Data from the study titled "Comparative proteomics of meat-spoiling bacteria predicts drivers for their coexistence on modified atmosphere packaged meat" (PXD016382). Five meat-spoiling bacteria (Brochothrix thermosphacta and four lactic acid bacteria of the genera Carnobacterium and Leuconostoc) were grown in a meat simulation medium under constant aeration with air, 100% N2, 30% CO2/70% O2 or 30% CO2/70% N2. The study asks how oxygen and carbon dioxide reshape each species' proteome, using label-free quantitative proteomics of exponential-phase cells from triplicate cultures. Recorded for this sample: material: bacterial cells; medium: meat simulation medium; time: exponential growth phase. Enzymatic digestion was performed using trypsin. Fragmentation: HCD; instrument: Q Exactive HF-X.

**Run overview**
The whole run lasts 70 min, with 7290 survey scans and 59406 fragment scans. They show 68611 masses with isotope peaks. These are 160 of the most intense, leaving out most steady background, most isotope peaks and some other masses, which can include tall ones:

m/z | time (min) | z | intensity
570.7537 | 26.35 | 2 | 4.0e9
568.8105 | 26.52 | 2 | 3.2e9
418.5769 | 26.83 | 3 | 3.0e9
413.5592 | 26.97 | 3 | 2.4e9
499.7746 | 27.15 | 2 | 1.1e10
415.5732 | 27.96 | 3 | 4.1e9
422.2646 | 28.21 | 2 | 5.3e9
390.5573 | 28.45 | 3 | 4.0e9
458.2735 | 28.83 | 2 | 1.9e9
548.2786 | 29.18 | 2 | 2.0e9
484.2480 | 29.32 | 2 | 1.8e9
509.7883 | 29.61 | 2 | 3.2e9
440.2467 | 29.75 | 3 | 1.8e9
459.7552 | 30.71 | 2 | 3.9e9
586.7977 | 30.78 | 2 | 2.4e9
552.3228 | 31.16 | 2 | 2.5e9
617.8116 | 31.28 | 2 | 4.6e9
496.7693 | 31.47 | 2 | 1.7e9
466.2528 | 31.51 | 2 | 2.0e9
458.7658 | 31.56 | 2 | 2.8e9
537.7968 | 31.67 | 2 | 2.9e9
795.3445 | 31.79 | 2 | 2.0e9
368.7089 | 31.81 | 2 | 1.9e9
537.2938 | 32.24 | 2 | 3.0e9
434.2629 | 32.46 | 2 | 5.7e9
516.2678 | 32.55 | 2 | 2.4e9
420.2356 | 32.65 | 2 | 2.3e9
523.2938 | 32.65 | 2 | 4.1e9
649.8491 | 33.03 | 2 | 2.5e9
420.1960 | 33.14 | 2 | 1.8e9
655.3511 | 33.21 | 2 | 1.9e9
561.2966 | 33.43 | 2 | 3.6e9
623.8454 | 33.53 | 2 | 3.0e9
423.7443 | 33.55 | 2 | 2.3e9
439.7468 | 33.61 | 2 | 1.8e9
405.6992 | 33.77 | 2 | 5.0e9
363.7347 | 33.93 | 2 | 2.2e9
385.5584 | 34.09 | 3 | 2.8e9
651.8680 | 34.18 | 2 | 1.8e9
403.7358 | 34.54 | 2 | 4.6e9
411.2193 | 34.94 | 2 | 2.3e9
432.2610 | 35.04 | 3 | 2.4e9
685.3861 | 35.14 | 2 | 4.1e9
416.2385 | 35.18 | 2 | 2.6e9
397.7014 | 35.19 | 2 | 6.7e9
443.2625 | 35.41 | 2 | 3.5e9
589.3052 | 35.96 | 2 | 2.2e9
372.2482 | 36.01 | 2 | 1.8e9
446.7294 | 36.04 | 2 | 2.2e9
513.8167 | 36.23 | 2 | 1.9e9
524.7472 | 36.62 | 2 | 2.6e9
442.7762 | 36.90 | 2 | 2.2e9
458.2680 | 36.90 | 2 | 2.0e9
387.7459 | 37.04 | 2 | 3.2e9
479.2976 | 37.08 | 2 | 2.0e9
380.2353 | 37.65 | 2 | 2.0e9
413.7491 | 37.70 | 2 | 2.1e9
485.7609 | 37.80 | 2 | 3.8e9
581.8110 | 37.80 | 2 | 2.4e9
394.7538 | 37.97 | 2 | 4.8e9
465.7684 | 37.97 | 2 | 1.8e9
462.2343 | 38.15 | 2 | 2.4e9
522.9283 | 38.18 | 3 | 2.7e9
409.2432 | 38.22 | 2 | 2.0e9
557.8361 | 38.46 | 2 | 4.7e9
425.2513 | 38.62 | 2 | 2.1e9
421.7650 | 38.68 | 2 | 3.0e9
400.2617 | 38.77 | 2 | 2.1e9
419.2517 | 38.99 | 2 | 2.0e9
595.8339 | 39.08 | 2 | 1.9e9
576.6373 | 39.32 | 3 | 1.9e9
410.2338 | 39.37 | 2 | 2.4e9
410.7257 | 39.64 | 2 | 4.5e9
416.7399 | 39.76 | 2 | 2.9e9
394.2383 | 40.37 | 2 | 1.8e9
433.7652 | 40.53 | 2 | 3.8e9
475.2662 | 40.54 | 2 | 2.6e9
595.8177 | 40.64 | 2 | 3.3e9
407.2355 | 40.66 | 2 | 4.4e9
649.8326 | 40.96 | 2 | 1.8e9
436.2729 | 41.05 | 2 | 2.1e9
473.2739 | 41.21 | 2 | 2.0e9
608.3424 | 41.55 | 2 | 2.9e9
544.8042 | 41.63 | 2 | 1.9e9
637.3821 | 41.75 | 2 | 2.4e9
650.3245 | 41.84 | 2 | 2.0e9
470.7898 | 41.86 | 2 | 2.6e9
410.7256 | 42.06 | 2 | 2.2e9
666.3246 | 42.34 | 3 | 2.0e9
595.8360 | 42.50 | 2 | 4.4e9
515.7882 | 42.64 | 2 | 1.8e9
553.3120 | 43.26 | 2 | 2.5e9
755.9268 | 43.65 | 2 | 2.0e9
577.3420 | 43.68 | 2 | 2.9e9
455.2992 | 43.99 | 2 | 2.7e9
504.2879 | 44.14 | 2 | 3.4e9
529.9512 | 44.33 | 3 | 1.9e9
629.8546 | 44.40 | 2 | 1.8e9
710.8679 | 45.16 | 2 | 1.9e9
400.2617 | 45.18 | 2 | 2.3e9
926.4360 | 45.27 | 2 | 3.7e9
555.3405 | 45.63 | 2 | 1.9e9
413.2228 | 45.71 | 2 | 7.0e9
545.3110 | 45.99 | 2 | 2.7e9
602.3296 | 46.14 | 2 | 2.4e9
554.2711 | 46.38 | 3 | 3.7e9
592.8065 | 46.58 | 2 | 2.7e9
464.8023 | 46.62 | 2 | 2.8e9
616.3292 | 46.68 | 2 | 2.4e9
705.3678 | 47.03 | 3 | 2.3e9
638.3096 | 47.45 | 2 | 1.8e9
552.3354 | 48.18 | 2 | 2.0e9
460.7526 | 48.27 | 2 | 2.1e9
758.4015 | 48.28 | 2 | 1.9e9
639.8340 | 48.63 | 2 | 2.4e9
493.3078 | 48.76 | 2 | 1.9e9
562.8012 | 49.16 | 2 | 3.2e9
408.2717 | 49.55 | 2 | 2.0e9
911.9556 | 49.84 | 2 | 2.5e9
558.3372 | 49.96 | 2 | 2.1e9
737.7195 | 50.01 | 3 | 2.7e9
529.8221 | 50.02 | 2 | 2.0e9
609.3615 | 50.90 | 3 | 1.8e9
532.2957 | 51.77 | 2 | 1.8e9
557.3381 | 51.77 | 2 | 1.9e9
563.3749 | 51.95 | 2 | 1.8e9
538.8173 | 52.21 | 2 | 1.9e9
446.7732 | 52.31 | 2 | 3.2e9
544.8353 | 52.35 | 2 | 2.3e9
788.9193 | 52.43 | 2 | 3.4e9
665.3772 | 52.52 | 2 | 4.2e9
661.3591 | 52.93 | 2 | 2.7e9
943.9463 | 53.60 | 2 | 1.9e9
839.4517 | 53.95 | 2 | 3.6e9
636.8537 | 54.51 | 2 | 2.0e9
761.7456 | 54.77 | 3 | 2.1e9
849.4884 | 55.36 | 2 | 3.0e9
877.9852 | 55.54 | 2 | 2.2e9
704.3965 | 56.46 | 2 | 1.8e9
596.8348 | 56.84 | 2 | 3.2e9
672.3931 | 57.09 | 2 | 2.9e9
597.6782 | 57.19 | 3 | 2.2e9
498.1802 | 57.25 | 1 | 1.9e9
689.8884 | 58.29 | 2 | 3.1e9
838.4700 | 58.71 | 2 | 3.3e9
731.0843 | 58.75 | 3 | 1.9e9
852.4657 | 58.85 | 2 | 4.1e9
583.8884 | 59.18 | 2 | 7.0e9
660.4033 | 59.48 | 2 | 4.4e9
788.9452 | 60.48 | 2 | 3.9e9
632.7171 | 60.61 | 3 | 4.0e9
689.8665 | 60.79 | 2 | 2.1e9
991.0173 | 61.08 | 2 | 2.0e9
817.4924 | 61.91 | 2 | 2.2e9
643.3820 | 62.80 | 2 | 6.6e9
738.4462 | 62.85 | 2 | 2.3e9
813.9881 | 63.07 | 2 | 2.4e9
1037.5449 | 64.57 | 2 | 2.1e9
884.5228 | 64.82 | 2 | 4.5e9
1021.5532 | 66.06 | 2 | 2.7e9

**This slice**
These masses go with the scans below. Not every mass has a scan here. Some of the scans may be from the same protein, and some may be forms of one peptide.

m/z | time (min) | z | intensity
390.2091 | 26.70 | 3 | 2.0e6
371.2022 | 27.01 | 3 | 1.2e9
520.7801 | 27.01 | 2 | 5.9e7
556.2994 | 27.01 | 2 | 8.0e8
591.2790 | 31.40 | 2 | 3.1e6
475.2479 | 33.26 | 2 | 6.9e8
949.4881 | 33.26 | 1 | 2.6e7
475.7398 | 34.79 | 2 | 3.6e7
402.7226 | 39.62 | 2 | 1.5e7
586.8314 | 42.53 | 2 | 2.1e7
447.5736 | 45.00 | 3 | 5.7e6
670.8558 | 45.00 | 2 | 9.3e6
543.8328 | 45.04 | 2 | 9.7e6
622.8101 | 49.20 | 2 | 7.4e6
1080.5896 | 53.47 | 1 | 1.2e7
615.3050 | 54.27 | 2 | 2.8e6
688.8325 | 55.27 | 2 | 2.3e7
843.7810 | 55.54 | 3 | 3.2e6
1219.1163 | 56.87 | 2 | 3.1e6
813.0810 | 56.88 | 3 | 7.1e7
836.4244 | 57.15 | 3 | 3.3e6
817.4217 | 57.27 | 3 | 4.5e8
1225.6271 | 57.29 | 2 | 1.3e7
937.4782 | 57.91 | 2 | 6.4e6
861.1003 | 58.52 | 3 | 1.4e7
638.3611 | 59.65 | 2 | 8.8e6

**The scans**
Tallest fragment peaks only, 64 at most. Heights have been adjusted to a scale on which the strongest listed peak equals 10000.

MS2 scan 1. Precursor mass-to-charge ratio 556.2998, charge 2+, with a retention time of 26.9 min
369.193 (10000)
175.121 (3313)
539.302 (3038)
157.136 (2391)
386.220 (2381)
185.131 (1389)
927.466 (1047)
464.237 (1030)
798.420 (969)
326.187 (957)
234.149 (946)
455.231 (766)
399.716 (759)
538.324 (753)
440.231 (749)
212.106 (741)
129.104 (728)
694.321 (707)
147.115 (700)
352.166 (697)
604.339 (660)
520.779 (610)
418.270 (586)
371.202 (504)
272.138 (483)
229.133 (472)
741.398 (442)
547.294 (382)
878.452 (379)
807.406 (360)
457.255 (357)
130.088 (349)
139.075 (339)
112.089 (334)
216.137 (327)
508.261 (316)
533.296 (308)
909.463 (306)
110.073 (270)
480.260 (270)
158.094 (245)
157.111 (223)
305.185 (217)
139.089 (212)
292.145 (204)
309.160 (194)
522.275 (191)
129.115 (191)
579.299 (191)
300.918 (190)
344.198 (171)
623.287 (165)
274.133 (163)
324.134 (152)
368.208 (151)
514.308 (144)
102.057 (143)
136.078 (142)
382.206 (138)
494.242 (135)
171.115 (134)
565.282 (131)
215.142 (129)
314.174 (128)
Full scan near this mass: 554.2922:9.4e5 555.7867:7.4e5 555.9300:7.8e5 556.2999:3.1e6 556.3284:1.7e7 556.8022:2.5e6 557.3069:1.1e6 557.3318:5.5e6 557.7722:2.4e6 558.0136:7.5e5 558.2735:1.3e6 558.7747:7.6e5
Plausible peptides:
* ALEGHADLASK - 0.99
Annotated peaks: 102.057 [Imm-E] | 110.073 [Imm-H] | 129.104 [y1-H2O] | 130.088 [y1-NH3] | 147.115 [y1] | 157.136 [a2] | 185.131 [b2] | 216.137 [y2-H2O] | 234.149 [y2] | 305.185 [y3] | 314.174 [b3] | 324.134 [internal EGH] | 371.202 [y7(2+)] | 399.716 [y8(2+)] | 418.270 [y4] | 455.231 [y9-H2O(2+)] | 464.237 [y9(2+)] | 480.260 [a5] | 508.261 [b5] | 520.779 [y10(2+)] | 533.296 [y5] | 547.294 [parent-H2O(2+)] | 579.299 [b6] | 604.339 [y6] | 694.321 [b7] | 741.398 [y7] | 798.420 [y8] | 807.406 [b8] | 878.452 [b9] | 909.463 [y9-H2O] | 927.466 [y9]

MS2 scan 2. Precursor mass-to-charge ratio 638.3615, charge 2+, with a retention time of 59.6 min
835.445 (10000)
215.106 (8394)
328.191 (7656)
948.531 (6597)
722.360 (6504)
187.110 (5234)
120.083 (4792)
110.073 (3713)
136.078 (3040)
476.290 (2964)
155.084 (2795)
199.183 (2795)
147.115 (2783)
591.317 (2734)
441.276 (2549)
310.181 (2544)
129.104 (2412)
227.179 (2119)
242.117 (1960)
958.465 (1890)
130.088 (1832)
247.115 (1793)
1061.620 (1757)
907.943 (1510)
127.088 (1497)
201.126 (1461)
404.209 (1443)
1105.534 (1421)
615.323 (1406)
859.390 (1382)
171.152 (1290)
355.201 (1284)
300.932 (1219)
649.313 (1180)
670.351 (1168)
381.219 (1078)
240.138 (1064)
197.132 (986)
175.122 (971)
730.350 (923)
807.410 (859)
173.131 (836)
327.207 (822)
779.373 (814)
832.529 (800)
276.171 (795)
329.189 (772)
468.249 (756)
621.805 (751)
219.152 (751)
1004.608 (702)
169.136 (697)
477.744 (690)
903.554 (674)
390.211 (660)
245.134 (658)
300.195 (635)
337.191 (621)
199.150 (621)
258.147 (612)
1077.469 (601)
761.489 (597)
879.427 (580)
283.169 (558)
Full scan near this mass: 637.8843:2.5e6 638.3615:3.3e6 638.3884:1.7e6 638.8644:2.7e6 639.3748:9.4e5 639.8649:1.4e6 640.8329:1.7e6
Plausible peptides:
* DVIILMDSITR - 0.99
Annotated peaks: 173.131 [internal SI-CO] | 175.122 [y1] | 187.110 [a2] | 199.183 [internal II-CO] | 201.126 [internal SI] | 215.106 [b2] | 227.179 [internal II] | 245.134 [internal LM] | 276.171 [y2] | 300.195 [a3] | 310.181 [b3-H2O] | 328.191 [b3] | 441.276 [b4] | 476.290 [y4] | 591.317 [y5] | 722.360 [y6] | 835.445 [y7] | 948.531 [y8] | 1061.620 [y9]

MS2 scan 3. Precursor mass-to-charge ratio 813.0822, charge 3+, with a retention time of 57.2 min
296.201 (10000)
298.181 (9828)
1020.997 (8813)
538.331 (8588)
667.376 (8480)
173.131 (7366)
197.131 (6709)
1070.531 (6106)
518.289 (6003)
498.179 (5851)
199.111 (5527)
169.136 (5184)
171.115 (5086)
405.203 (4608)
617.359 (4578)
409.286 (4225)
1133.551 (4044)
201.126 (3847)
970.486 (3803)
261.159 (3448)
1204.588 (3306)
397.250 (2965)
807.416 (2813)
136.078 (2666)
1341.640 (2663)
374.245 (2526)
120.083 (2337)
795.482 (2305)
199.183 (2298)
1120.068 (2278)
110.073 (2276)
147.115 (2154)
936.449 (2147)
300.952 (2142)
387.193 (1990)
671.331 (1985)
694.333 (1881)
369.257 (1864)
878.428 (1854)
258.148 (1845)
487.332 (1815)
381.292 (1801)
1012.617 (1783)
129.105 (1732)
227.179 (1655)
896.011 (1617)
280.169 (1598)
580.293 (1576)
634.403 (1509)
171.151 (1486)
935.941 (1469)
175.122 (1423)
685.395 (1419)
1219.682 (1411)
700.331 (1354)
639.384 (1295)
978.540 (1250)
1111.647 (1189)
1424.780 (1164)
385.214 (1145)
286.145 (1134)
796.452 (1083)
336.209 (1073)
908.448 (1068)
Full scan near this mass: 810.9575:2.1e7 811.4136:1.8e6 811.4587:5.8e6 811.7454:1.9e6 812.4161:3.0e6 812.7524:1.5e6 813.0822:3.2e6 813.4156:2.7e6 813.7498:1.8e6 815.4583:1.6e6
Plausible peptides:
* TPVVGIDVWEHAYYLNYQNR - 0.99
Annotated peaks: 110.073 [Imm-H] | 136.078 [Imm-Y] | 171.115 [a2] | 175.122 [y1] | 199.111 [b2] | 280.169 [b3-H2O] | 286.145 [internal GID] | 296.201 [internal PVV] | 298.181 [b3] | 369.257 [a4] | 385.214 [internal VGID] | 397.250 [b4] | 580.293 [y4] | 671.331 [y10(2+)] | 694.333 [y5] | 807.416 [y6] | 878.428 [y13(2+)] | 935.941 [y14(2+)] | 936.449 [y14(2+) isotope] | 970.486 [y7] | 1020.997 [y16(2+)] | 1070.531 [y17(2+)] | 1120.068 [y18(2+)] | 1133.551 [y8] | 1204.588 [y9] | 1341.640 [y10]
Likely interfering peptide: SIGFTNEQIFIINK (2+), giving 147.115 [y1] | 201.126 [b2] | 258.148 [b3] | 261.159 [y2] | 374.245 [y3] | 487.332 [y4] | 634.403 [y5] | 1219.682 [y10]

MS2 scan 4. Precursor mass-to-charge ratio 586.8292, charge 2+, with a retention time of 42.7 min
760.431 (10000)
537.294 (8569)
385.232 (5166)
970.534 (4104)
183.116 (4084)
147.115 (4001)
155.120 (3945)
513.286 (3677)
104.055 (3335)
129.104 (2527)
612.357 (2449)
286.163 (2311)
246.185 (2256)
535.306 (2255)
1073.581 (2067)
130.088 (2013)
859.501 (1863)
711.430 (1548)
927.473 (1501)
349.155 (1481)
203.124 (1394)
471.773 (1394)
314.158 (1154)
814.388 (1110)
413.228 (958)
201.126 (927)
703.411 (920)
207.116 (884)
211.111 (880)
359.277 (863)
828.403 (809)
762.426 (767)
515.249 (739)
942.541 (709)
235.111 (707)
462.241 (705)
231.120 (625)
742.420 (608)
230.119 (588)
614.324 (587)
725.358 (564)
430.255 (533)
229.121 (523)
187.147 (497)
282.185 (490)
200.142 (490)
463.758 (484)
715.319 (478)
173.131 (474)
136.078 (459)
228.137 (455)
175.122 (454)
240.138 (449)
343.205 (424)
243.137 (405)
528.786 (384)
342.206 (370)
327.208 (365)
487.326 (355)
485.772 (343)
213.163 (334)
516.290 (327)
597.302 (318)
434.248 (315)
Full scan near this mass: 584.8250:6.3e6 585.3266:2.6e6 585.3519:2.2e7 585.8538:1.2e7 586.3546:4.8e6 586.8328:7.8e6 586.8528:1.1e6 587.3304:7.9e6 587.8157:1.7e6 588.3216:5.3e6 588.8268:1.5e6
Plausible peptides:
* AYNLVVPPSGR - 0.90
Annotated peaks: 136.078 [Imm-Y] | 175.122 [y1] | 207.116 [a2] | 235.111 [b2] | 349.155 [b3] | 434.248 [a4] | 462.241 [b4] | 513.286 [y5] | 612.357 [y6] | 711.430 [y7]

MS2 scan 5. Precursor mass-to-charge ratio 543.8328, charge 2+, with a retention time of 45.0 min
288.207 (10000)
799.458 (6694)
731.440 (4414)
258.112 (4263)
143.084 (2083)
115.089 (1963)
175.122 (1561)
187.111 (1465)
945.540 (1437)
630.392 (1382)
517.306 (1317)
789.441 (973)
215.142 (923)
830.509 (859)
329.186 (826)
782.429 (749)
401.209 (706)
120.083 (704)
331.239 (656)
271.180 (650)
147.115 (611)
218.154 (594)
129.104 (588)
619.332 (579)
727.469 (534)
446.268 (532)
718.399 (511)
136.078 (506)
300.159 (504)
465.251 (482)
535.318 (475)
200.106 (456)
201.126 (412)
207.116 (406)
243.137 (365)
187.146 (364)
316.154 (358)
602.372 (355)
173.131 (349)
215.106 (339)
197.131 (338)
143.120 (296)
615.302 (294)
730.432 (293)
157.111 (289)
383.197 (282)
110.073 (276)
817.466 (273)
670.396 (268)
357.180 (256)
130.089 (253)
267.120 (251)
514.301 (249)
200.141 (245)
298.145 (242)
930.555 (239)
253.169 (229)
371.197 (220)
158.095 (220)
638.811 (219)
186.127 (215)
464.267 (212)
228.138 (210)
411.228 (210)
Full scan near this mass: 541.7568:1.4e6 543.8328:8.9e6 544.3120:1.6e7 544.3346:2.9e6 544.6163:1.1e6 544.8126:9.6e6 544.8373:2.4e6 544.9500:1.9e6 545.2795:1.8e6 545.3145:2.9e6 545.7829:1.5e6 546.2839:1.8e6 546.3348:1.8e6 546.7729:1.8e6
Plausible peptides:
* RIFPAVDIR - 0.99
Annotated peaks: 120.083 [Imm-F] | 157.111 [y1-H2O] | 158.095 [y1-NH3] | 175.122 [y1] | 253.169 [b2-NH3] | 271.180 [y2-NH3] | 288.207 [y2] | 383.197 [internal PAVD] | 535.318 [parent-NH3(2+)] | 670.396 [y6] | 782.429 [b7-NH3] | 799.458 [b7] | 817.466 [y7] | 930.555 [y8]
Likely interfering peptide: AADVTIADIAK (2+), giving 143.084 [b2] | 147.115 [y1] | 218.154 [y2] | 258.112 [b3] | 331.239 [y3] | 357.180 [b4] | 446.268 [y4] | 517.306 [y5] | 630.392 [y6] | 731.440 [y7] | 830.509 [y8] | 945.540 [y9]

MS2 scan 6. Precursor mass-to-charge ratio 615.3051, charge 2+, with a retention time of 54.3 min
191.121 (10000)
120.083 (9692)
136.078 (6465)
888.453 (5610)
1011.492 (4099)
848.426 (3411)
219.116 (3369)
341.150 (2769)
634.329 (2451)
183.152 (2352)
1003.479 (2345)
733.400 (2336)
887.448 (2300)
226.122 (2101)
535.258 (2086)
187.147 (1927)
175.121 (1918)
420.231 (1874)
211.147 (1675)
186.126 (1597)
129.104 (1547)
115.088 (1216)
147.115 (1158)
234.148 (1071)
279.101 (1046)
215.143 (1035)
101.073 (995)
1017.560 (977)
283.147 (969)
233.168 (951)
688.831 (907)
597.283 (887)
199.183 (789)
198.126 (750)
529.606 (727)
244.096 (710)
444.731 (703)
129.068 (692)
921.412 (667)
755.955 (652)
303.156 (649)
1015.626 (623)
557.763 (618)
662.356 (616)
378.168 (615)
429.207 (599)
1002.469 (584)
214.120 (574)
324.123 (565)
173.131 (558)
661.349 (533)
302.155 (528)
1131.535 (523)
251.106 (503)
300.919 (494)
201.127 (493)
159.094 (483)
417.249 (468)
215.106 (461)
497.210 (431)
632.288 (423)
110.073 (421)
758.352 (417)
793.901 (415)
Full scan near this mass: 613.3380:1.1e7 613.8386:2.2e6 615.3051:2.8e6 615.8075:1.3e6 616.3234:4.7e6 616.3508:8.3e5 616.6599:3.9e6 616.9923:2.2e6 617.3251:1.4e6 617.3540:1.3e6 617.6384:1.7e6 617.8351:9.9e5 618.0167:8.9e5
Plausible peptides:
* AFYN[Deamidated]VVDWSK - 0.99
Annotated peaks: 120.083 [Imm-F] | 129.104 [y1-H2O] | 136.078 [Imm-Y] | 147.115 [y1] | 159.094 [Imm-W] | 191.121 [a2] | 215.106 [internal N[Deamidated]V] | 219.116 [b2] | 234.148 [y2] | 251.106 [internal YN[Deamidated]-CO] | 279.101 [internal YN[Deamidated]] | 378.168 [internal YN[Deamidated]V] | 420.231 [y3] | 429.207 [internal N[Deamidated]VVD] | 497.210 [b4] | 535.258 [y4] | 634.329 [y5] | 733.400 [y6] | 848.426 [y7] | 1011.492 [y8]

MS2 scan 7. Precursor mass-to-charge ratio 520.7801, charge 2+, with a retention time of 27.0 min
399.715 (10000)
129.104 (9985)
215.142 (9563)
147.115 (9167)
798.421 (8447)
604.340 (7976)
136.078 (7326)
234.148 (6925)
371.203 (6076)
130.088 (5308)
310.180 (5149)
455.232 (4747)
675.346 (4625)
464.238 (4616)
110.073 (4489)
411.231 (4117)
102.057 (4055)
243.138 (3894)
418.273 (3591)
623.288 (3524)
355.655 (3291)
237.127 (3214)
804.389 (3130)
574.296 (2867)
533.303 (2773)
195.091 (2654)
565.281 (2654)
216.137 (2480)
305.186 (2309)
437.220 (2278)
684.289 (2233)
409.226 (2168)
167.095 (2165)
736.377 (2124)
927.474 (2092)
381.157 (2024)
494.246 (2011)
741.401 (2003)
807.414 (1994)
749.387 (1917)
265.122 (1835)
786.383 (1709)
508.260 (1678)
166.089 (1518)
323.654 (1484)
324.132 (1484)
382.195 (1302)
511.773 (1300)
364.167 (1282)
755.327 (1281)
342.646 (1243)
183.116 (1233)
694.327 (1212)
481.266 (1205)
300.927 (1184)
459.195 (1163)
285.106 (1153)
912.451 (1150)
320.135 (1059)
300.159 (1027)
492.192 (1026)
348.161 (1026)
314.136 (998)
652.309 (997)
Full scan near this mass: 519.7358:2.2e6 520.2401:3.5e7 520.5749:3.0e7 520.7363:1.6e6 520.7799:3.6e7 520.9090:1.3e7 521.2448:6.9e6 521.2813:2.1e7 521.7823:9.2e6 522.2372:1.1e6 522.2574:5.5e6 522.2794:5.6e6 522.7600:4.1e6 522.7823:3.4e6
Relative to scan 1, the neutral mass is about 71.04 Da lighter. The two peak together, so the shorter may have broken off the longer in the ion source. Shared peaks include scan 1's y5, y6, y7, y7(2+), y8, y8(2+), y9 and y9(2+). Moved by the same mass: scan 1's b3 to 243.138 (b2 here), b5 to 437.220 (b4 here), b6 to 508.260 (b5 here), b7 to 623.288 (b6 here), b8 to 736.377 (b7 here).
Plausible peptides:
* LEGHADLASK - 0.99
Annotated peaks: 102.057 [Imm-E] | 110.073 [Imm-H] | 129.104 [y1-H2O] | 130.088 [y1-NH3] | 147.115 [y1] | 167.095 [internal GH-CO] | 195.091 [internal GH] | 215.142 [a2] | 216.137 [y2-H2O] | 234.148 [y2] | 243.138 [b2] | 300.159 [b3] | 305.186 [y3] | 371.203 [y7(2+)] | 381.157 [internal GHAD] | 399.715 [y8(2+)] | 409.226 [a4] | 418.273 [y4] | 437.220 [b4] | 455.232 [y9-H2O(2+)] | 464.238 [y9(2+)] | 508.260 [b5] | 511.773 [parent-H2O(2+)] | 533.303 [y5] | 604.340 [y6] | 623.288 [b6] | 736.377 [b7] | 741.401 [y7] | 798.421 [y8] | 807.414 [b8] | 927.474 [y9]

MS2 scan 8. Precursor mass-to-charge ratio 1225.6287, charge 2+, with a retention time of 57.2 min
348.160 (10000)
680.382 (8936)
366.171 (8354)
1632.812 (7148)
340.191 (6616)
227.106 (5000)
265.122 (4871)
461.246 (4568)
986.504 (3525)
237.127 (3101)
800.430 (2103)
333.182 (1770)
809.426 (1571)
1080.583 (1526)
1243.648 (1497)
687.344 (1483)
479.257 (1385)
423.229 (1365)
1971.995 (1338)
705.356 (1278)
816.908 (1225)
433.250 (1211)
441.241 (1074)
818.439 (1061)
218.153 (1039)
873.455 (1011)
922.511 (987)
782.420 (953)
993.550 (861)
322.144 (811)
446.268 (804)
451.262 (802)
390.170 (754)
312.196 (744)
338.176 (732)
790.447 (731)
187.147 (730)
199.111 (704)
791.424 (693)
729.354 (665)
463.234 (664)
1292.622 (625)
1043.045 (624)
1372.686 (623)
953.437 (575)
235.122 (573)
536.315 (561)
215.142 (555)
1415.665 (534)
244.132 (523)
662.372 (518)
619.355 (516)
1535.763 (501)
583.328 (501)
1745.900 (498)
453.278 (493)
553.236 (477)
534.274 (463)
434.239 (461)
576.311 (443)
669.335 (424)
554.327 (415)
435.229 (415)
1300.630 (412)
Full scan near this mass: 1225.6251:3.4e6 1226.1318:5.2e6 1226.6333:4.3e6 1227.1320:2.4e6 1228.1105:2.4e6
Plausible peptides:
* TYTLPELPYEYSALEPHIDAK - 0.99
Annotated peaks: 187.147 [internal TL-CO] | 199.111 [internal PE-CO] | 215.142 [internal TL] | 218.153 [y2] | 227.106 [internal PE] | 235.122 [internal PH] | 237.127 [a2] | 265.122 [b2] | 312.196 [internal TLP] | 322.144 [internal YSA] | 333.182 [y3] | 338.176 [a3] | 340.191 [internal LPE] | 348.160 [b3-H2O] | 366.171 [b3] | 390.170 [internal PYE] | 435.229 [internal YSAL] | 441.241 [internal TLPE] | 446.268 [y4] | 451.262 [a4] | 453.278 [internal LPEL] | 461.246 [b4-H2O] | 463.234 [internal PHID] | 479.257 [b4] | 534.274 [internal PHIDA] | 553.236 [internal PYEY] | 576.311 [b5] | 583.328 [y5] | 662.372 [y6-H2O] | 680.382 [y6] | 687.344 [b6-H2O] | 705.356 [b6] | 729.354 [internal PELPYE] | 790.447 [a7] | 800.430 [b7-H2O] | 809.426 [y7] | 816.908 [y14(2+)] | 818.439 [b7] | 873.455 [y15(2+)] | 922.511 [y8] | 986.504 [y17(2+)] | 993.550 [y9] | 1043.045 [y18(2+)] | 1080.583 [y10] | 1243.648 [y11] | 1372.686 [y12] | 1535.763 [y13] | 1632.812 [y14] | 1745.900 [y15] | 1971.995 [y17]

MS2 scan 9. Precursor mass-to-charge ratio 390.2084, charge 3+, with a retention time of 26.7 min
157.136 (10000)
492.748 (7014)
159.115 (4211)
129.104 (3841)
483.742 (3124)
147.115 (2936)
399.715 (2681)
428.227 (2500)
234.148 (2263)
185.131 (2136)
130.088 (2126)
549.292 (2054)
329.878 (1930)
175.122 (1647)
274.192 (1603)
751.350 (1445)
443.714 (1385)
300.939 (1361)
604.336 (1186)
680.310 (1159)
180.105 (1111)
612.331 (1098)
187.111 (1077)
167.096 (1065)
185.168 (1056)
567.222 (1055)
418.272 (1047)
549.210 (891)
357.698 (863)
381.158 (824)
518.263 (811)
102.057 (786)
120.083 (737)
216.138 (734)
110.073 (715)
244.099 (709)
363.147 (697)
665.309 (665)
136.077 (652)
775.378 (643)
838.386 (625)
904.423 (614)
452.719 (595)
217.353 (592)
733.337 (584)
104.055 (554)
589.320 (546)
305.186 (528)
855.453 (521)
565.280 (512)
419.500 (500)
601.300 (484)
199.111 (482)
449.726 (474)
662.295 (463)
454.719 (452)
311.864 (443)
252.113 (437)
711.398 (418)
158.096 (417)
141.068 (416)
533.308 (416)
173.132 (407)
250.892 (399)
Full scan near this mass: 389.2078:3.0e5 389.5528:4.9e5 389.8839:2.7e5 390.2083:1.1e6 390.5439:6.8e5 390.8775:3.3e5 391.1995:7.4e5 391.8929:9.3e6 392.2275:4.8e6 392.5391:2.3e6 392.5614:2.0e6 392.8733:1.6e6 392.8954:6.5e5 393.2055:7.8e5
Against scan 1, this peptide measures about 57.02 Da heavier. Shared peaks include scan 1's b2, y1, y2, y3, y4 and y6. Shifted by that mass, divided by the ion's charge: scan 1's b5 to 565.280, b7 to 751.350, y7(2+) to 399.715, y8(2+) to 428.227, y9(2+) to 492.748.
Plausible peptides:
* ALEGH[Carbamidomethyl]ADLASK - 0.75
Annotated peaks: 102.057 [Imm-E] | 110.073 [Imm-H] | 129.104 [y1-H2O] | 130.088 [y1-NH3] | 147.115 [y1] | 157.136 [a2] | 185.131 [b2] | 216.138 [y2-H2O] | 234.148 [y2] | 252.113 [internal GH[Carbamidomethyl]] | 305.186 [y3] | 363.147 [internal EGH[Carbamidomethyl]-H2O] | 381.158 [internal EGH[Carbamidomethyl]] | 399.715 [y7(2+)] | 418.272 [y4] | 428.227 [y8(2+)] | 483.742 [y9-H2O(2+)] | 492.748 [y9(2+)] | 549.292 [y10(2+)] | 565.280 [b5] | 604.336 [y6] | 733.337 [b7-H2O] | 751.350 [b7]

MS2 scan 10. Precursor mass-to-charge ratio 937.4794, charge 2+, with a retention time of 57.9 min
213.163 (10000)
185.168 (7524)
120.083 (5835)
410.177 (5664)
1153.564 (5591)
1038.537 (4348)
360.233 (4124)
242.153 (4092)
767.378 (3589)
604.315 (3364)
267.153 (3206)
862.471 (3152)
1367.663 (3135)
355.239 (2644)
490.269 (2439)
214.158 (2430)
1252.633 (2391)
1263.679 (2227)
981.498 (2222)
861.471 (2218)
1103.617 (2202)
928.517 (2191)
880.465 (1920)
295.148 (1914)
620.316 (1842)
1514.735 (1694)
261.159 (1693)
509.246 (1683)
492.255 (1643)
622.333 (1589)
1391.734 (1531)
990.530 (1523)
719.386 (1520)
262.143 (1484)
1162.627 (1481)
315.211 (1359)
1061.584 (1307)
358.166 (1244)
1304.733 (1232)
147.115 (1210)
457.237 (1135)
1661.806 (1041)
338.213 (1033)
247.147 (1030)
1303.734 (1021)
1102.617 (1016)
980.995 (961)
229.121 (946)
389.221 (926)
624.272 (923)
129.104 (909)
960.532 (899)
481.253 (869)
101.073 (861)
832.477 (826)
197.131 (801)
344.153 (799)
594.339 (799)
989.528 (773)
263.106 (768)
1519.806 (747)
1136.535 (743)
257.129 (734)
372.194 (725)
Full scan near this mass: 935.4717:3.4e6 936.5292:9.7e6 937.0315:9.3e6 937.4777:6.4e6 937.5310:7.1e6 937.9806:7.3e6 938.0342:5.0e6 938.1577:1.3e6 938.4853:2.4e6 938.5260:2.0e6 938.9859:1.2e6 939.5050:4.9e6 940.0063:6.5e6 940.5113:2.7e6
Plausible peptides:
* IVFFDVDGTLYNTQNK - 0.90
Annotated peaks: 101.073 [Imm-Q] | 120.083 [Imm-F] | 129.104 [y1-H2O] | 147.115 [y1] | 185.168 [a2] | 213.163 [b2] | 247.147 [internal VF] | 261.159 [y2] | 263.106 [internal FD] | 267.153 [internal FF-CO] | 295.148 [internal FF] | 360.233 [b3] | 372.194 [y3-NH3] | 389.221 [y3] | 410.177 [internal FFD] | 490.269 [y4] | 492.255 [internal TLYN] | 509.246 [internal VFFD] | 594.339 [a5] | 604.315 [y5] | 622.333 [b5] | 767.378 [y6] | 880.465 [y7] | 1038.537 [y9] | 1136.535 [y10-NH3] | 1153.564 [y10] | 1252.633 [y11] | 1367.663 [y12] | 1514.735 [y13] | 1661.806 [y14]
Likely interfering peptide: LDEVLTVLQPQNIYAR (2+), giving 229.121 [b2] | 358.166 [b3] | 457.237 [b4] | 861.471 [y7] | 989.528 [y8] | 1102.617 [y9]

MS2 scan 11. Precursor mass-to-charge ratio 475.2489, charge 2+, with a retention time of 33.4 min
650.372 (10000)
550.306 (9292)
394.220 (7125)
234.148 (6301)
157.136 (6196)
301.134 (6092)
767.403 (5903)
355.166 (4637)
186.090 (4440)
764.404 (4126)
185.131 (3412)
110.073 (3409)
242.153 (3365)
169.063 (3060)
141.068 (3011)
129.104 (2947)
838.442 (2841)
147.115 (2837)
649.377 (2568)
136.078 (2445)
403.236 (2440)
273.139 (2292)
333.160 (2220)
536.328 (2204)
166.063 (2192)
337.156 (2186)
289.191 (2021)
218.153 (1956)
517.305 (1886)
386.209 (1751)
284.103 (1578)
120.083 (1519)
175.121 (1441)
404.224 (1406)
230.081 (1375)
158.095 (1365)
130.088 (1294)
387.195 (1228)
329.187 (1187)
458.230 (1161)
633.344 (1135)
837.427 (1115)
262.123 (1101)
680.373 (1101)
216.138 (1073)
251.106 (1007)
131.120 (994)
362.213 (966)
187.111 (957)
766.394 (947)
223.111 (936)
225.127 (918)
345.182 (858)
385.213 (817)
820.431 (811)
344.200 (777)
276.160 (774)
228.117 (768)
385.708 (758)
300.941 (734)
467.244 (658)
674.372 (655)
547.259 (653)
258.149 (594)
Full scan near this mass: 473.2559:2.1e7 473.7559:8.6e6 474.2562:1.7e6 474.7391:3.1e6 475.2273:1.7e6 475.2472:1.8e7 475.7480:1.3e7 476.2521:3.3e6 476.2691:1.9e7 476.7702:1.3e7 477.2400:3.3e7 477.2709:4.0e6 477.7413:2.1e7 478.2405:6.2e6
Plausible peptides:
* ANDVFNAAK - 0.99
Annotated peaks: 120.083 [Imm-F] | 129.104 [y1-H2O] | 130.088 [y1-NH3] | 147.115 [y1] | 158.095 [a2] | 169.063 [b2-NH3] | 186.090 [b2] | 218.153 [y2] | 289.191 [y3] | 333.160 [internal FNA] | 386.209 [y4-NH3] | 403.236 [y4] | 547.259 [b5] | 550.306 [y5] | 649.377 [y6] | 764.404 [y7]

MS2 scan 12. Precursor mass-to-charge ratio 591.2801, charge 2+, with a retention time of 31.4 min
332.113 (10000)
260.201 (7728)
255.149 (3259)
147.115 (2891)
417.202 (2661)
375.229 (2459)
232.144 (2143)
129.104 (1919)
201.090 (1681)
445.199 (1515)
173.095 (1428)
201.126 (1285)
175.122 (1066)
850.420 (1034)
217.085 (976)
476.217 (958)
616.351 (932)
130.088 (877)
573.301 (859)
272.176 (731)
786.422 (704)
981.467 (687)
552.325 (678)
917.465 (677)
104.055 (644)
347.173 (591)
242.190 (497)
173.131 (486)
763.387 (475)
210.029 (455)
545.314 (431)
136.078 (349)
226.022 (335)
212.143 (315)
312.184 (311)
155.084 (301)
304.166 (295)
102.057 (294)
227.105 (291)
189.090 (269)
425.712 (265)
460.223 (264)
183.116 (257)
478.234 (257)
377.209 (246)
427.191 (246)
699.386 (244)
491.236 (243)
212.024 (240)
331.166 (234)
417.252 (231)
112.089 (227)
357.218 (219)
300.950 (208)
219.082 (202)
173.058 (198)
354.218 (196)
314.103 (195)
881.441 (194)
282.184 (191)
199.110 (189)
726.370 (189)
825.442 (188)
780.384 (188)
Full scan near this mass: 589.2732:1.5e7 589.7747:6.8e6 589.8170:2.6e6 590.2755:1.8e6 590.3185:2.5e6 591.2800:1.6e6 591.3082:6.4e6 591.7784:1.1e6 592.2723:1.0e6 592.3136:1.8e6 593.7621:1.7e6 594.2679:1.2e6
Plausible peptides:
* AEMSM[Oxidation]AQLER - 0.90
Annotated peaks: 102.057 [Imm-E] | 104.055 [Imm-M] | 112.089 [Imm-R-NH3] | 173.095 [a2] | 175.122 [y1] | 201.090 [b2] | 304.166 [y2] | 417.202 [y7-NH3(2+)] | 417.252 [y3] | 425.712 [y7(2+)] | 491.236 [y8(2+)] | 545.314 [y4] | 616.351 [y5] | 699.386 [y6-CH4SO] | 763.387 [y6] | 786.422 [y7-CH4SO] | 850.420 [y7] | 917.465 [y8-CH4SO] | 981.467 [y8]

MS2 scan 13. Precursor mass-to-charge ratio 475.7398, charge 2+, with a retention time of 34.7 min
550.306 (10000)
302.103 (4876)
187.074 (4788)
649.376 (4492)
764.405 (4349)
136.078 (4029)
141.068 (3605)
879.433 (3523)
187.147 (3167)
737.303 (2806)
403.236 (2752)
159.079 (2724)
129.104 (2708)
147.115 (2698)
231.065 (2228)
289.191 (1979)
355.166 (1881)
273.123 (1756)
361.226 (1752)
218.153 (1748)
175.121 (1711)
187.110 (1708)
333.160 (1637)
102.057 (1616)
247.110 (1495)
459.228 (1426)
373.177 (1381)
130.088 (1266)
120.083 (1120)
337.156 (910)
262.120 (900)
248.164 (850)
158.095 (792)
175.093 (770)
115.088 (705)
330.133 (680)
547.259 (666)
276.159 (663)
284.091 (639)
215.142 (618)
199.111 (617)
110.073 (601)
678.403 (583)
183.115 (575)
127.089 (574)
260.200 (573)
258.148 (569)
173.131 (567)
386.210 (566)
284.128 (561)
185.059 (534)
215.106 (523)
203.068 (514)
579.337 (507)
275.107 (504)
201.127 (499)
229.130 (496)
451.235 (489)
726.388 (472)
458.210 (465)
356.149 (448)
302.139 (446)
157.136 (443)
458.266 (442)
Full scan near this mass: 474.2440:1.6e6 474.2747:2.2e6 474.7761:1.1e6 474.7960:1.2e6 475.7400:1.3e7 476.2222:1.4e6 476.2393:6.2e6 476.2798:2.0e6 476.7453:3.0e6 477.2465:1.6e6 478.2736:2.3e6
Relative to scan 11, this peptide measures about 0.98 Da heavier. Shared peaks include that scan's y1, y2, y3, y4, y5, y6 and y7. Shifted by that mass: scan 11's b2 to 187.074.
Plausible peptides:
* AN[Deamidated]DVFNAAK - 0.99
Annotated peaks: 120.083 [Imm-F] | 129.104 [y1-H2O] | 130.088 [y1-NH3] | 147.115 [y1] | 159.079 [a2] | 187.074 [b2] | 187.110 [internal DV-CO] | 201.127 [y2-NH3] | 203.068 [internal N[Deamidated]D-CO] | 215.106 [internal DV] | 218.153 [y2] | 231.065 [internal N[Deamidated]D] | 262.120 [internal FN] | 284.091 [b3-H2O] | 289.191 [y3] | 302.103 [b3] | 330.133 [internal N[Deamidated]DV] | 333.160 [internal FNA] | 386.210 [y4-NH3] | 403.236 [y4] | 550.306 [y5] | 649.376 [y6] | 764.405 [y7] | 879.433 [y8]

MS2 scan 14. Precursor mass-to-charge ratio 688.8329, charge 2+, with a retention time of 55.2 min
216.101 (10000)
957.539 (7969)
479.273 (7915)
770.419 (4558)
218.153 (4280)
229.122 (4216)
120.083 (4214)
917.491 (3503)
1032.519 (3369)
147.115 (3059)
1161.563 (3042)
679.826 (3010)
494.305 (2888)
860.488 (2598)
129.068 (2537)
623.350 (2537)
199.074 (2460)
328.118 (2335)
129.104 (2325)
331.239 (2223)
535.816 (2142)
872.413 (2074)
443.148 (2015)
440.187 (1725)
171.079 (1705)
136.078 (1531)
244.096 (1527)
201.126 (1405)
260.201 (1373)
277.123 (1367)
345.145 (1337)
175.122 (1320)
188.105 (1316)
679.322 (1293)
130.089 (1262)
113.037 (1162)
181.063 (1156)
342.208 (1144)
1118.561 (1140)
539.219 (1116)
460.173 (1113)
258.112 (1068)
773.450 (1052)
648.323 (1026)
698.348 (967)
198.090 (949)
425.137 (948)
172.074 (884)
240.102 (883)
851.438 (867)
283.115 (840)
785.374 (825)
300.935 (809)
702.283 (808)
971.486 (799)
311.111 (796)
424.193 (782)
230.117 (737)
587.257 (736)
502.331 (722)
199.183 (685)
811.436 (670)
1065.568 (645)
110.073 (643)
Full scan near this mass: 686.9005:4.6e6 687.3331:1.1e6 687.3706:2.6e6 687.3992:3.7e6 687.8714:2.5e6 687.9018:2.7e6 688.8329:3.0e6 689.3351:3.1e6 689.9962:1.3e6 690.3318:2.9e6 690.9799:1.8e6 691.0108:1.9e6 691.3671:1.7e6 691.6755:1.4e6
Plausible peptides:
* TNEDFFEYIAK - 0.99
Annotated peaks: 120.083 [Imm-F] | 129.104 [y1-H2O] | 130.089 [y1-NH3] | 136.078 [Imm-Y] | 147.115 [y1] | 188.105 [a2] | 198.090 [b2-H2O] | 199.074 [b2-NH3] | 201.126 [y2-NH3] | 216.101 [b2] | 218.153 [y2] | 244.096 [internal NE] | 277.123 [internal FE] | 328.118 [b3-NH3] | 331.239 [y3] | 345.145 [b3] | 424.193 [internal FFE] | 440.187 [internal FEY] | 443.148 [b4-NH3] | 460.173 [b4] | 494.305 [y4] | 539.219 [internal EDFF] | 587.257 [internal FFEY] | 623.350 [y5] | 679.826 [parent-H2O(2+)] | 770.419 [y6] | 917.491 [y7] | 1032.519 [y8] | 1161.563 [y9]

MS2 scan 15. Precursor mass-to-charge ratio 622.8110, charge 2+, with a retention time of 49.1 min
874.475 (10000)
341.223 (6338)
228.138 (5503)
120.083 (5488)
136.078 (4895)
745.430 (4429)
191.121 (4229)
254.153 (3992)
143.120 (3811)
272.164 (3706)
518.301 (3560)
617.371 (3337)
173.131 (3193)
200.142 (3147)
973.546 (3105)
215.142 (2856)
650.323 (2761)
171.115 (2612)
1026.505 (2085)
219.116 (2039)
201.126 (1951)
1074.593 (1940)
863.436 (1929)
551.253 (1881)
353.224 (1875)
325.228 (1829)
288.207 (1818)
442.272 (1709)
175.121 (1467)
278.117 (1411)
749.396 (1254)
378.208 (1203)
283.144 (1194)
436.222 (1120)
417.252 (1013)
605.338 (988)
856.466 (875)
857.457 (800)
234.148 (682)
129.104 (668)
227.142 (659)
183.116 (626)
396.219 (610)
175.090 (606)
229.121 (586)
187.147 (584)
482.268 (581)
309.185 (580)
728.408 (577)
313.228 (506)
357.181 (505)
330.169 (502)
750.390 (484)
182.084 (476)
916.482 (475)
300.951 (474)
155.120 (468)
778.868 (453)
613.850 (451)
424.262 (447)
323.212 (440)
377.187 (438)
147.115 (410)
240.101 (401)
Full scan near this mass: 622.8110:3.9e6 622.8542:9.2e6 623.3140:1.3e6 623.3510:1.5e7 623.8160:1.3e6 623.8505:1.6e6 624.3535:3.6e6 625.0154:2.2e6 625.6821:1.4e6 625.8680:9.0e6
Relative to scan 6, the neutral mass is about 15.01 Da heavier. The peaks in common include scan 6's b2, y1 and y2. Shifted by that mass: that scan's y7 to 863.436, y8 to 1026.505.
Plausible peptides:
* AFYNVVDW[Oxidation]SK - 0.75
Annotated peaks: 120.083 [Imm-F] | 129.104 [y1-H2O] | 136.078 [Imm-Y] | 147.115 [y1] | 191.121 [a2] | 219.116 [b2] | 234.148 [y2] | 377.187 [internal YNV] | 436.222 [y3] | 551.253 [y4] | 650.323 [y5] | 749.396 [y6] | 863.436 [y7] | 1026.505 [y8]

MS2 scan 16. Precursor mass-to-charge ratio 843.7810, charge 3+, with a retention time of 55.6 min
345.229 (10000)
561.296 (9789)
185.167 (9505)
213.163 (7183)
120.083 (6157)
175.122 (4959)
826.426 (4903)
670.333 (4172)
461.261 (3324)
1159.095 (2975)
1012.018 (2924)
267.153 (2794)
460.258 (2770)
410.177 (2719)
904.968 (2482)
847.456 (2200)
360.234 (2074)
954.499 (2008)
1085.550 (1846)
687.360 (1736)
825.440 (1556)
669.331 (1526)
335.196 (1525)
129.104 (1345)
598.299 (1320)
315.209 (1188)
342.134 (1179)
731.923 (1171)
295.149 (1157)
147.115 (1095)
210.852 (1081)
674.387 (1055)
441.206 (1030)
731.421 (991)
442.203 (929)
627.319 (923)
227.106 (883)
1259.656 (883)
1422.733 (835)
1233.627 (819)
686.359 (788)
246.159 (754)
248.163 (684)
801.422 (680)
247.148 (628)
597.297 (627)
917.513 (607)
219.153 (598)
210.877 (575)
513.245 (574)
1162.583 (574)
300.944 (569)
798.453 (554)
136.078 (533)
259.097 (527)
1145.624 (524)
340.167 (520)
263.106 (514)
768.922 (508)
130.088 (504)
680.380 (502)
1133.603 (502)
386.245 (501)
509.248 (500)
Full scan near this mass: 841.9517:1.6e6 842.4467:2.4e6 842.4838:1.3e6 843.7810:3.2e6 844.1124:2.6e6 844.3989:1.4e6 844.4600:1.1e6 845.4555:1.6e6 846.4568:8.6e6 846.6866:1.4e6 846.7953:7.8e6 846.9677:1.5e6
Compared with scan 10, this peptide measures about 655.38 Da heavier. Shared peaks include scan 10's b2, b3 and y1. Shifted by that mass: that scan's y4 to 1145.624 (y10 here), y6 to 1422.733 (y12 here).
Plausible peptides:
* IVFFDVDGTLYNTQNKIPESTK - 0.99
Annotated peaks: 120.083 [Imm-F] | 129.104 [y1-H2O] | 130.088 [y1-NH3] | 136.078 [Imm-Y] | 147.115 [y1] | 185.167 [a2] | 213.163 [b2] | 219.153 [internal VF-CO] | 227.106 [internal PE] | 247.148 [internal VF] | 248.163 [y2] | 263.106 [internal FD] | 267.153 [internal FF-CO] | 295.149 [internal FF] | 335.196 [y3] | 360.234 [b3] | 410.177 [internal FFD] | 509.248 [internal VFFD] | 561.296 [y5] | 674.387 [y6] | 847.456 [y15(2+)] | 904.968 [y16(2+)] | 954.499 [y17(2+)] | 1012.018 [y18(2+)] | 1085.550 [y19(2+)] | 1145.624 [y10] | 1159.095 [y20(2+)] | 1422.733 [y12]

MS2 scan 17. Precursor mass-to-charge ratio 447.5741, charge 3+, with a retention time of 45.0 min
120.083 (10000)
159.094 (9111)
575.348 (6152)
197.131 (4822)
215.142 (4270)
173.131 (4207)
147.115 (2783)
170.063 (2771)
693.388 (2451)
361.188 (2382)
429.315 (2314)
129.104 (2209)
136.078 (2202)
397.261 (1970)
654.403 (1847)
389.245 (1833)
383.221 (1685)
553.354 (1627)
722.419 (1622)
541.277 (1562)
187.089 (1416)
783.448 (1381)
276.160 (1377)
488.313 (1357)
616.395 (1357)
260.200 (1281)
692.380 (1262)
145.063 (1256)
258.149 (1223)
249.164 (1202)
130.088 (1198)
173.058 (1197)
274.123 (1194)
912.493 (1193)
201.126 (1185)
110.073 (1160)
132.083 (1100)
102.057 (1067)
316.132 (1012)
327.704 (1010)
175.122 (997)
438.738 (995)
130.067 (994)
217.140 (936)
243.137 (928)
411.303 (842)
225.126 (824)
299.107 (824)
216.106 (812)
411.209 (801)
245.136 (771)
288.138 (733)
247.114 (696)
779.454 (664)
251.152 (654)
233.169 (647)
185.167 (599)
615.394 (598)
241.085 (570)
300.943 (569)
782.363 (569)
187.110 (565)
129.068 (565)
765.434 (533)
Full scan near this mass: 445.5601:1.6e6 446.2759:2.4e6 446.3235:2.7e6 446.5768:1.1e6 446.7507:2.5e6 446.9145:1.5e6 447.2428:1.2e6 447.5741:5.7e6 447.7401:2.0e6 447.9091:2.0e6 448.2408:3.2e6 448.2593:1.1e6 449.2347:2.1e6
Plausible peptides:
* ELWEETGVHLK - 0.99
Annotated peaks: 102.057 [a1] | 110.073 [Imm-H] | 129.104 [y1-H2O] | 130.088 [y1-NH3] | 147.115 [y1] | 159.094 [Imm-W] | 215.142 [a2] | 225.126 [b2-H2O] | 243.137 [b2] | 258.149 [internal TGV] | 260.200 [y2] | 327.704 [y6(2+)] | 383.221 [y7-H2O(2+)] | 397.261 [y3] | 411.209 [b3-H2O] | 541.277 [y9-NH3(2+)] | 553.354 [y5] | 654.403 [y6] | 765.434 [y7-H2O] | 783.448 [y7] | 912.493 [y8]

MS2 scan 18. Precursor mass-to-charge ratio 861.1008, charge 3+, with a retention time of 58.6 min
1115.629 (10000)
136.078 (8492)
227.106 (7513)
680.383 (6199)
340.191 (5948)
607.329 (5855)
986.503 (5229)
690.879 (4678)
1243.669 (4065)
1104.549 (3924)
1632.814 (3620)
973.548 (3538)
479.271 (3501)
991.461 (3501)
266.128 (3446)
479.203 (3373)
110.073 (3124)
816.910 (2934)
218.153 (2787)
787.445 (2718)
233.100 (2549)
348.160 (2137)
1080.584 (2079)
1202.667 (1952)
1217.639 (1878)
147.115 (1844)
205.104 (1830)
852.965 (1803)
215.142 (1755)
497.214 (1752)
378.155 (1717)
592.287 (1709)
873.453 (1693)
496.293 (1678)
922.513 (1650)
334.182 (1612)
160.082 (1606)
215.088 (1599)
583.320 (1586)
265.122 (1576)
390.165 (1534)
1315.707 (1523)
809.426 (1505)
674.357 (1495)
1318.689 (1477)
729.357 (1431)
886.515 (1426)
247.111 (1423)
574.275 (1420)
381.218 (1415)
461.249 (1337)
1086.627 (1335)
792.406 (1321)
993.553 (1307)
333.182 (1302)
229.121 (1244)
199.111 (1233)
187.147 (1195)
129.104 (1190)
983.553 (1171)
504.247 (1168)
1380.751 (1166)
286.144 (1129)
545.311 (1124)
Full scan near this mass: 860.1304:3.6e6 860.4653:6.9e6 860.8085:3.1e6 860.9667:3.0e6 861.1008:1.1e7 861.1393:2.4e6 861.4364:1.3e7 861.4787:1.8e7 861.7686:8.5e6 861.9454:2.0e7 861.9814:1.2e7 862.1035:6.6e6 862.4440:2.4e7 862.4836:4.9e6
Against scan 8, this peptide measures about 131.04 Da heavier. Shared peaks include scan 8's y7, y8, y9, y10, y14, y14(2+), y15(2+) and y17(2+). Moved by the same mass: that scan's b3 to 497.214 (b4 here).
Plausible peptides:
* MTYTLPELPYEYSALEPHIDAK - 0.99
Annotated peaks: 110.073 [Imm-H] | 129.104 [y1-H2O] | 136.078 [Imm-Y] | 147.115 [y1] | 205.104 [a2] | 215.088 [b2-H2O] | 218.153 [y2] | 233.100 [b2] | 333.182 [y3] | 340.191 [internal LPE] | 378.155 [b3-H2O] | 479.203 [b4-H2O] | 497.214 [b4] | 592.287 [b5-H2O] | 680.383 [y6] | 729.357 [internal PELPYE] | 792.406 [y7-NH3] | 809.426 [y7] | 816.910 [y14(2+)] | 873.453 [y15(2+)] | 922.513 [y8] | 986.503 [y17(2+)] | 993.553 [y9] | 1080.584 [y10] | 1632.814 [y14]
Likely interfering peptide: IGYANDLSVLEEGLAR (2+), giving 334.182 [b3] | 545.311 [y5] | 674.357 [y6] | 787.445 [y7] | 886.515 [y8] | 973.548 [y9] | 1086.627 [y10] | 1315.707 [y12]

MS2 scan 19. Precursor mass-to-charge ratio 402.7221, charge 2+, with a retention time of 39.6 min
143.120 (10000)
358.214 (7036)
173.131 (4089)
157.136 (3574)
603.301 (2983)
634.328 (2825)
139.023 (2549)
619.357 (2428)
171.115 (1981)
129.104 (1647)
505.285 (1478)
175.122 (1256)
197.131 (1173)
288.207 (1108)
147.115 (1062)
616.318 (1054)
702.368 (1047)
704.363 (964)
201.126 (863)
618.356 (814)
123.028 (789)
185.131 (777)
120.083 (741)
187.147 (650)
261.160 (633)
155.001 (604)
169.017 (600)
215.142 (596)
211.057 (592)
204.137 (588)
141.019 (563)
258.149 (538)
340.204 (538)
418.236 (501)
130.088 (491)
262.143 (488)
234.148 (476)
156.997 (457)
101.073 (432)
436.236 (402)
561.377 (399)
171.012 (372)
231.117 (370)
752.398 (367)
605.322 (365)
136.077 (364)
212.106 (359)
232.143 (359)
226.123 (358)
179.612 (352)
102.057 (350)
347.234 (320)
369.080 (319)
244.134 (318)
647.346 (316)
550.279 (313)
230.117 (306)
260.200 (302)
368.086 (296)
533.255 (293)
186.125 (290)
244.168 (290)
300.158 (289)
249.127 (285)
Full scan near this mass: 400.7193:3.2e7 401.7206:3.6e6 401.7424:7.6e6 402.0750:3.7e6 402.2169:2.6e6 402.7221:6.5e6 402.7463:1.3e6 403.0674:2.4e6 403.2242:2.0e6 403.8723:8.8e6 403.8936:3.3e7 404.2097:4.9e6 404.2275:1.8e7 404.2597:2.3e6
Plausible peptides:
* GIEFPGGK - 0.99
Annotated peaks: 102.057 [Imm-E] | 120.083 [Imm-F] | 129.104 [y1-H2O] | 130.088 [y1-NH3] | 143.120 [a2] | 147.115 [y1] | 171.115 [b2] | 179.612 [y4(2+)] | 186.125 [y2-H2O] | 204.137 [y2] | 212.106 [internal PGG] | 244.134 [y3-NH3] | 261.160 [y3] | 300.158 [b3] | 340.204 [y4-H2O] | 358.214 [y4] | 505.285 [y5] | 616.318 [y6-H2O] | 634.328 [y6]

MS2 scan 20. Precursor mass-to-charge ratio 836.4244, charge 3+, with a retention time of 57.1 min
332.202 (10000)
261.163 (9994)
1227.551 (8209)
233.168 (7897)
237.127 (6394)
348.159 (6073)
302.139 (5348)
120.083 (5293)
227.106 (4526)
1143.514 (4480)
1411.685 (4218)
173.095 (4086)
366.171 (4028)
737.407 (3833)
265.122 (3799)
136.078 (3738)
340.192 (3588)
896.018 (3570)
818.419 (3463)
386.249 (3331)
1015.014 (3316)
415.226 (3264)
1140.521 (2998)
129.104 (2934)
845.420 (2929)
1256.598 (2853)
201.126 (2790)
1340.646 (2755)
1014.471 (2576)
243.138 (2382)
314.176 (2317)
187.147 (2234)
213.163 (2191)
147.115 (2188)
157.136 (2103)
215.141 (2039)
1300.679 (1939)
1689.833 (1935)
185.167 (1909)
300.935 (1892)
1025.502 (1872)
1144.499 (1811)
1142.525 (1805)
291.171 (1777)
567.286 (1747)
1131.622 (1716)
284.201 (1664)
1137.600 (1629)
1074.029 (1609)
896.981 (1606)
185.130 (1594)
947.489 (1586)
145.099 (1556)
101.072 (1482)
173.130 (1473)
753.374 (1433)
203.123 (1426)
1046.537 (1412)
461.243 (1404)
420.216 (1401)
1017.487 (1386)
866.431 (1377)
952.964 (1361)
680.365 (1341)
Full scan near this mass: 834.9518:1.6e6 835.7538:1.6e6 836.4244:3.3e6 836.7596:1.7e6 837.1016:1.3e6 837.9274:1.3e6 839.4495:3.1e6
Plausible peptides:
* TYTLPELPYEYSALEPH[Carbamidomethyl]IDAK - 0.35
Annotated peaks: 129.104 [y1-H2O] | 136.078 [Imm-Y] | 147.115 [y1] | 201.126 [y2-NH3] | 237.127 [a2] | 265.122 [b2] | 314.176 [internal ALE] | 340.192 [internal LPE] | 348.159 [b3-H2O] | 366.171 [b3] | 461.243 [b4-H2O] | 737.407 [y6] | 845.420 [y14(2+)] | 1015.014 [y17(2+)] | 1137.600 [y10] | 1300.679 [y11] | 1411.685 [y12-H2O] | 1689.833 [y14]

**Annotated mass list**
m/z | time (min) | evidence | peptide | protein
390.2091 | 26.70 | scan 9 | ALEGH[Carbamidomethyl]ADLASK (uncertain) | Superoxide dismutase (A0A291KH79), if the peptide is right
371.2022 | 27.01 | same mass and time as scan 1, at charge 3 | ALEGHADLASK | Superoxide dismutase (A0A291KH79)
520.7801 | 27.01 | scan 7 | LEGHADLASK | Superoxide dismutase (A0A291KH79)
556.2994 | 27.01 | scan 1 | ALEGHADLASK | Superoxide dismutase (A0A291KH79)
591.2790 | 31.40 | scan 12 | AEMSM[Oxidation]AQLER | rho
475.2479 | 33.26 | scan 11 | ANDVFNAAK | Superoxide dismutase (A0A291KH79)
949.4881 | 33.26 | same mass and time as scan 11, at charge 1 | ANDVFNAAK | Superoxide dismutase (A0A291KH79)
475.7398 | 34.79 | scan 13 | AN[Deamidated]DVFNAAK | Superoxide dismutase (A0A291KH79)
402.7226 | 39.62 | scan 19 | GIEFPGGK | NUDIX domain-containing protein (A0A1D2KHC3)
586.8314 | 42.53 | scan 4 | AYNLVVPPSGR | rho
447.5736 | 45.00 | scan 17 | ELWEETGVHLK | NUDIX domain-containing protein (A0A1D2KHC3)
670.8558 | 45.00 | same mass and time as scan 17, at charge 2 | ELWEETGVHLK | NUDIX domain-containing protein (A0A1D2KHC3)
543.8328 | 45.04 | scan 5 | RIFPAVDIR | rho
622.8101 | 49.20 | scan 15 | AFYNVVDW[Oxidation]SK (uncertain) | Superoxide dismutase (A0A291KH79), if the peptide is right
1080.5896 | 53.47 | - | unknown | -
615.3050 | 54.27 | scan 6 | AFYN[Deamidated]VVDWSK | Superoxide dismutase (A0A291KH79)
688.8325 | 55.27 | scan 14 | TNEDFFEYIAK | rho
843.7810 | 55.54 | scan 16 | IVFFDVDGTLYNTQNKIPESTK | ykrA
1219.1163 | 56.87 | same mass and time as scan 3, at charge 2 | TPVVGIDVWEHAYYLNYQNR | Superoxide dismutase (A0A291KH79)
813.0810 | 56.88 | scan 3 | TPVVGIDVWEHAYYLNYQNR | Superoxide dismutase (A0A291KH79)
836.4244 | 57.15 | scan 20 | TYTLPELPYEYSALEPH[Carbamidomethyl]IDAK (only a guess) | Superoxide dismutase (A0A291KH79), if the peptide is right
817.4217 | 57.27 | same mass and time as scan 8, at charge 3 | TYTLPELPYEYSALEPHIDAK | Superoxide dismutase (A0A291KH79)
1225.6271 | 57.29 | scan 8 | TYTLPELPYEYSALEPHIDAK | Superoxide dismutase (A0A291KH79)
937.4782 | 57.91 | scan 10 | IVFFDVDGTLYNTQNK | ykrA
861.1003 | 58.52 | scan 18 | MTYTLPELPYEYSALEPHIDAK | Superoxide dismutase (A0A291KH79)
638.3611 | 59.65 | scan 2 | DVIILMDSITR | rho

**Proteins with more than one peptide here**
- Scans 1, 3, 6, 7, 8, 11, 13 and 18: 7 peptides of Superoxide dismutase (CNY62_09125, A0A291KH79). These scans cover residues 2-23, 43-53, 159-178 and 185-203 of its 203 residues. Scans 9, 15 and 20 may belong here too.
- Scans 2, 4, 5, 12 and 14: 5 peptides of Transcription termination factor Rho (rho, A0A1D2K5V7). These scans cover residues 2-11, 258-268, 272-282, 352-360 and 408-418 of its 424 residues.
- Scans 10 and 16: 2 peptides of Cof-type HAD-IIB family hydrolase (ykrA, A0A1D2LTI8). These scans cover residues 4-25 of its 256 residues.
- Scans 17 and 19: 2 peptides of NUDIX domain-containing protein (CNY62_11455, A0A1D2KHC3). These scans cover residues 48-55 and 69-79 of its 164 residues.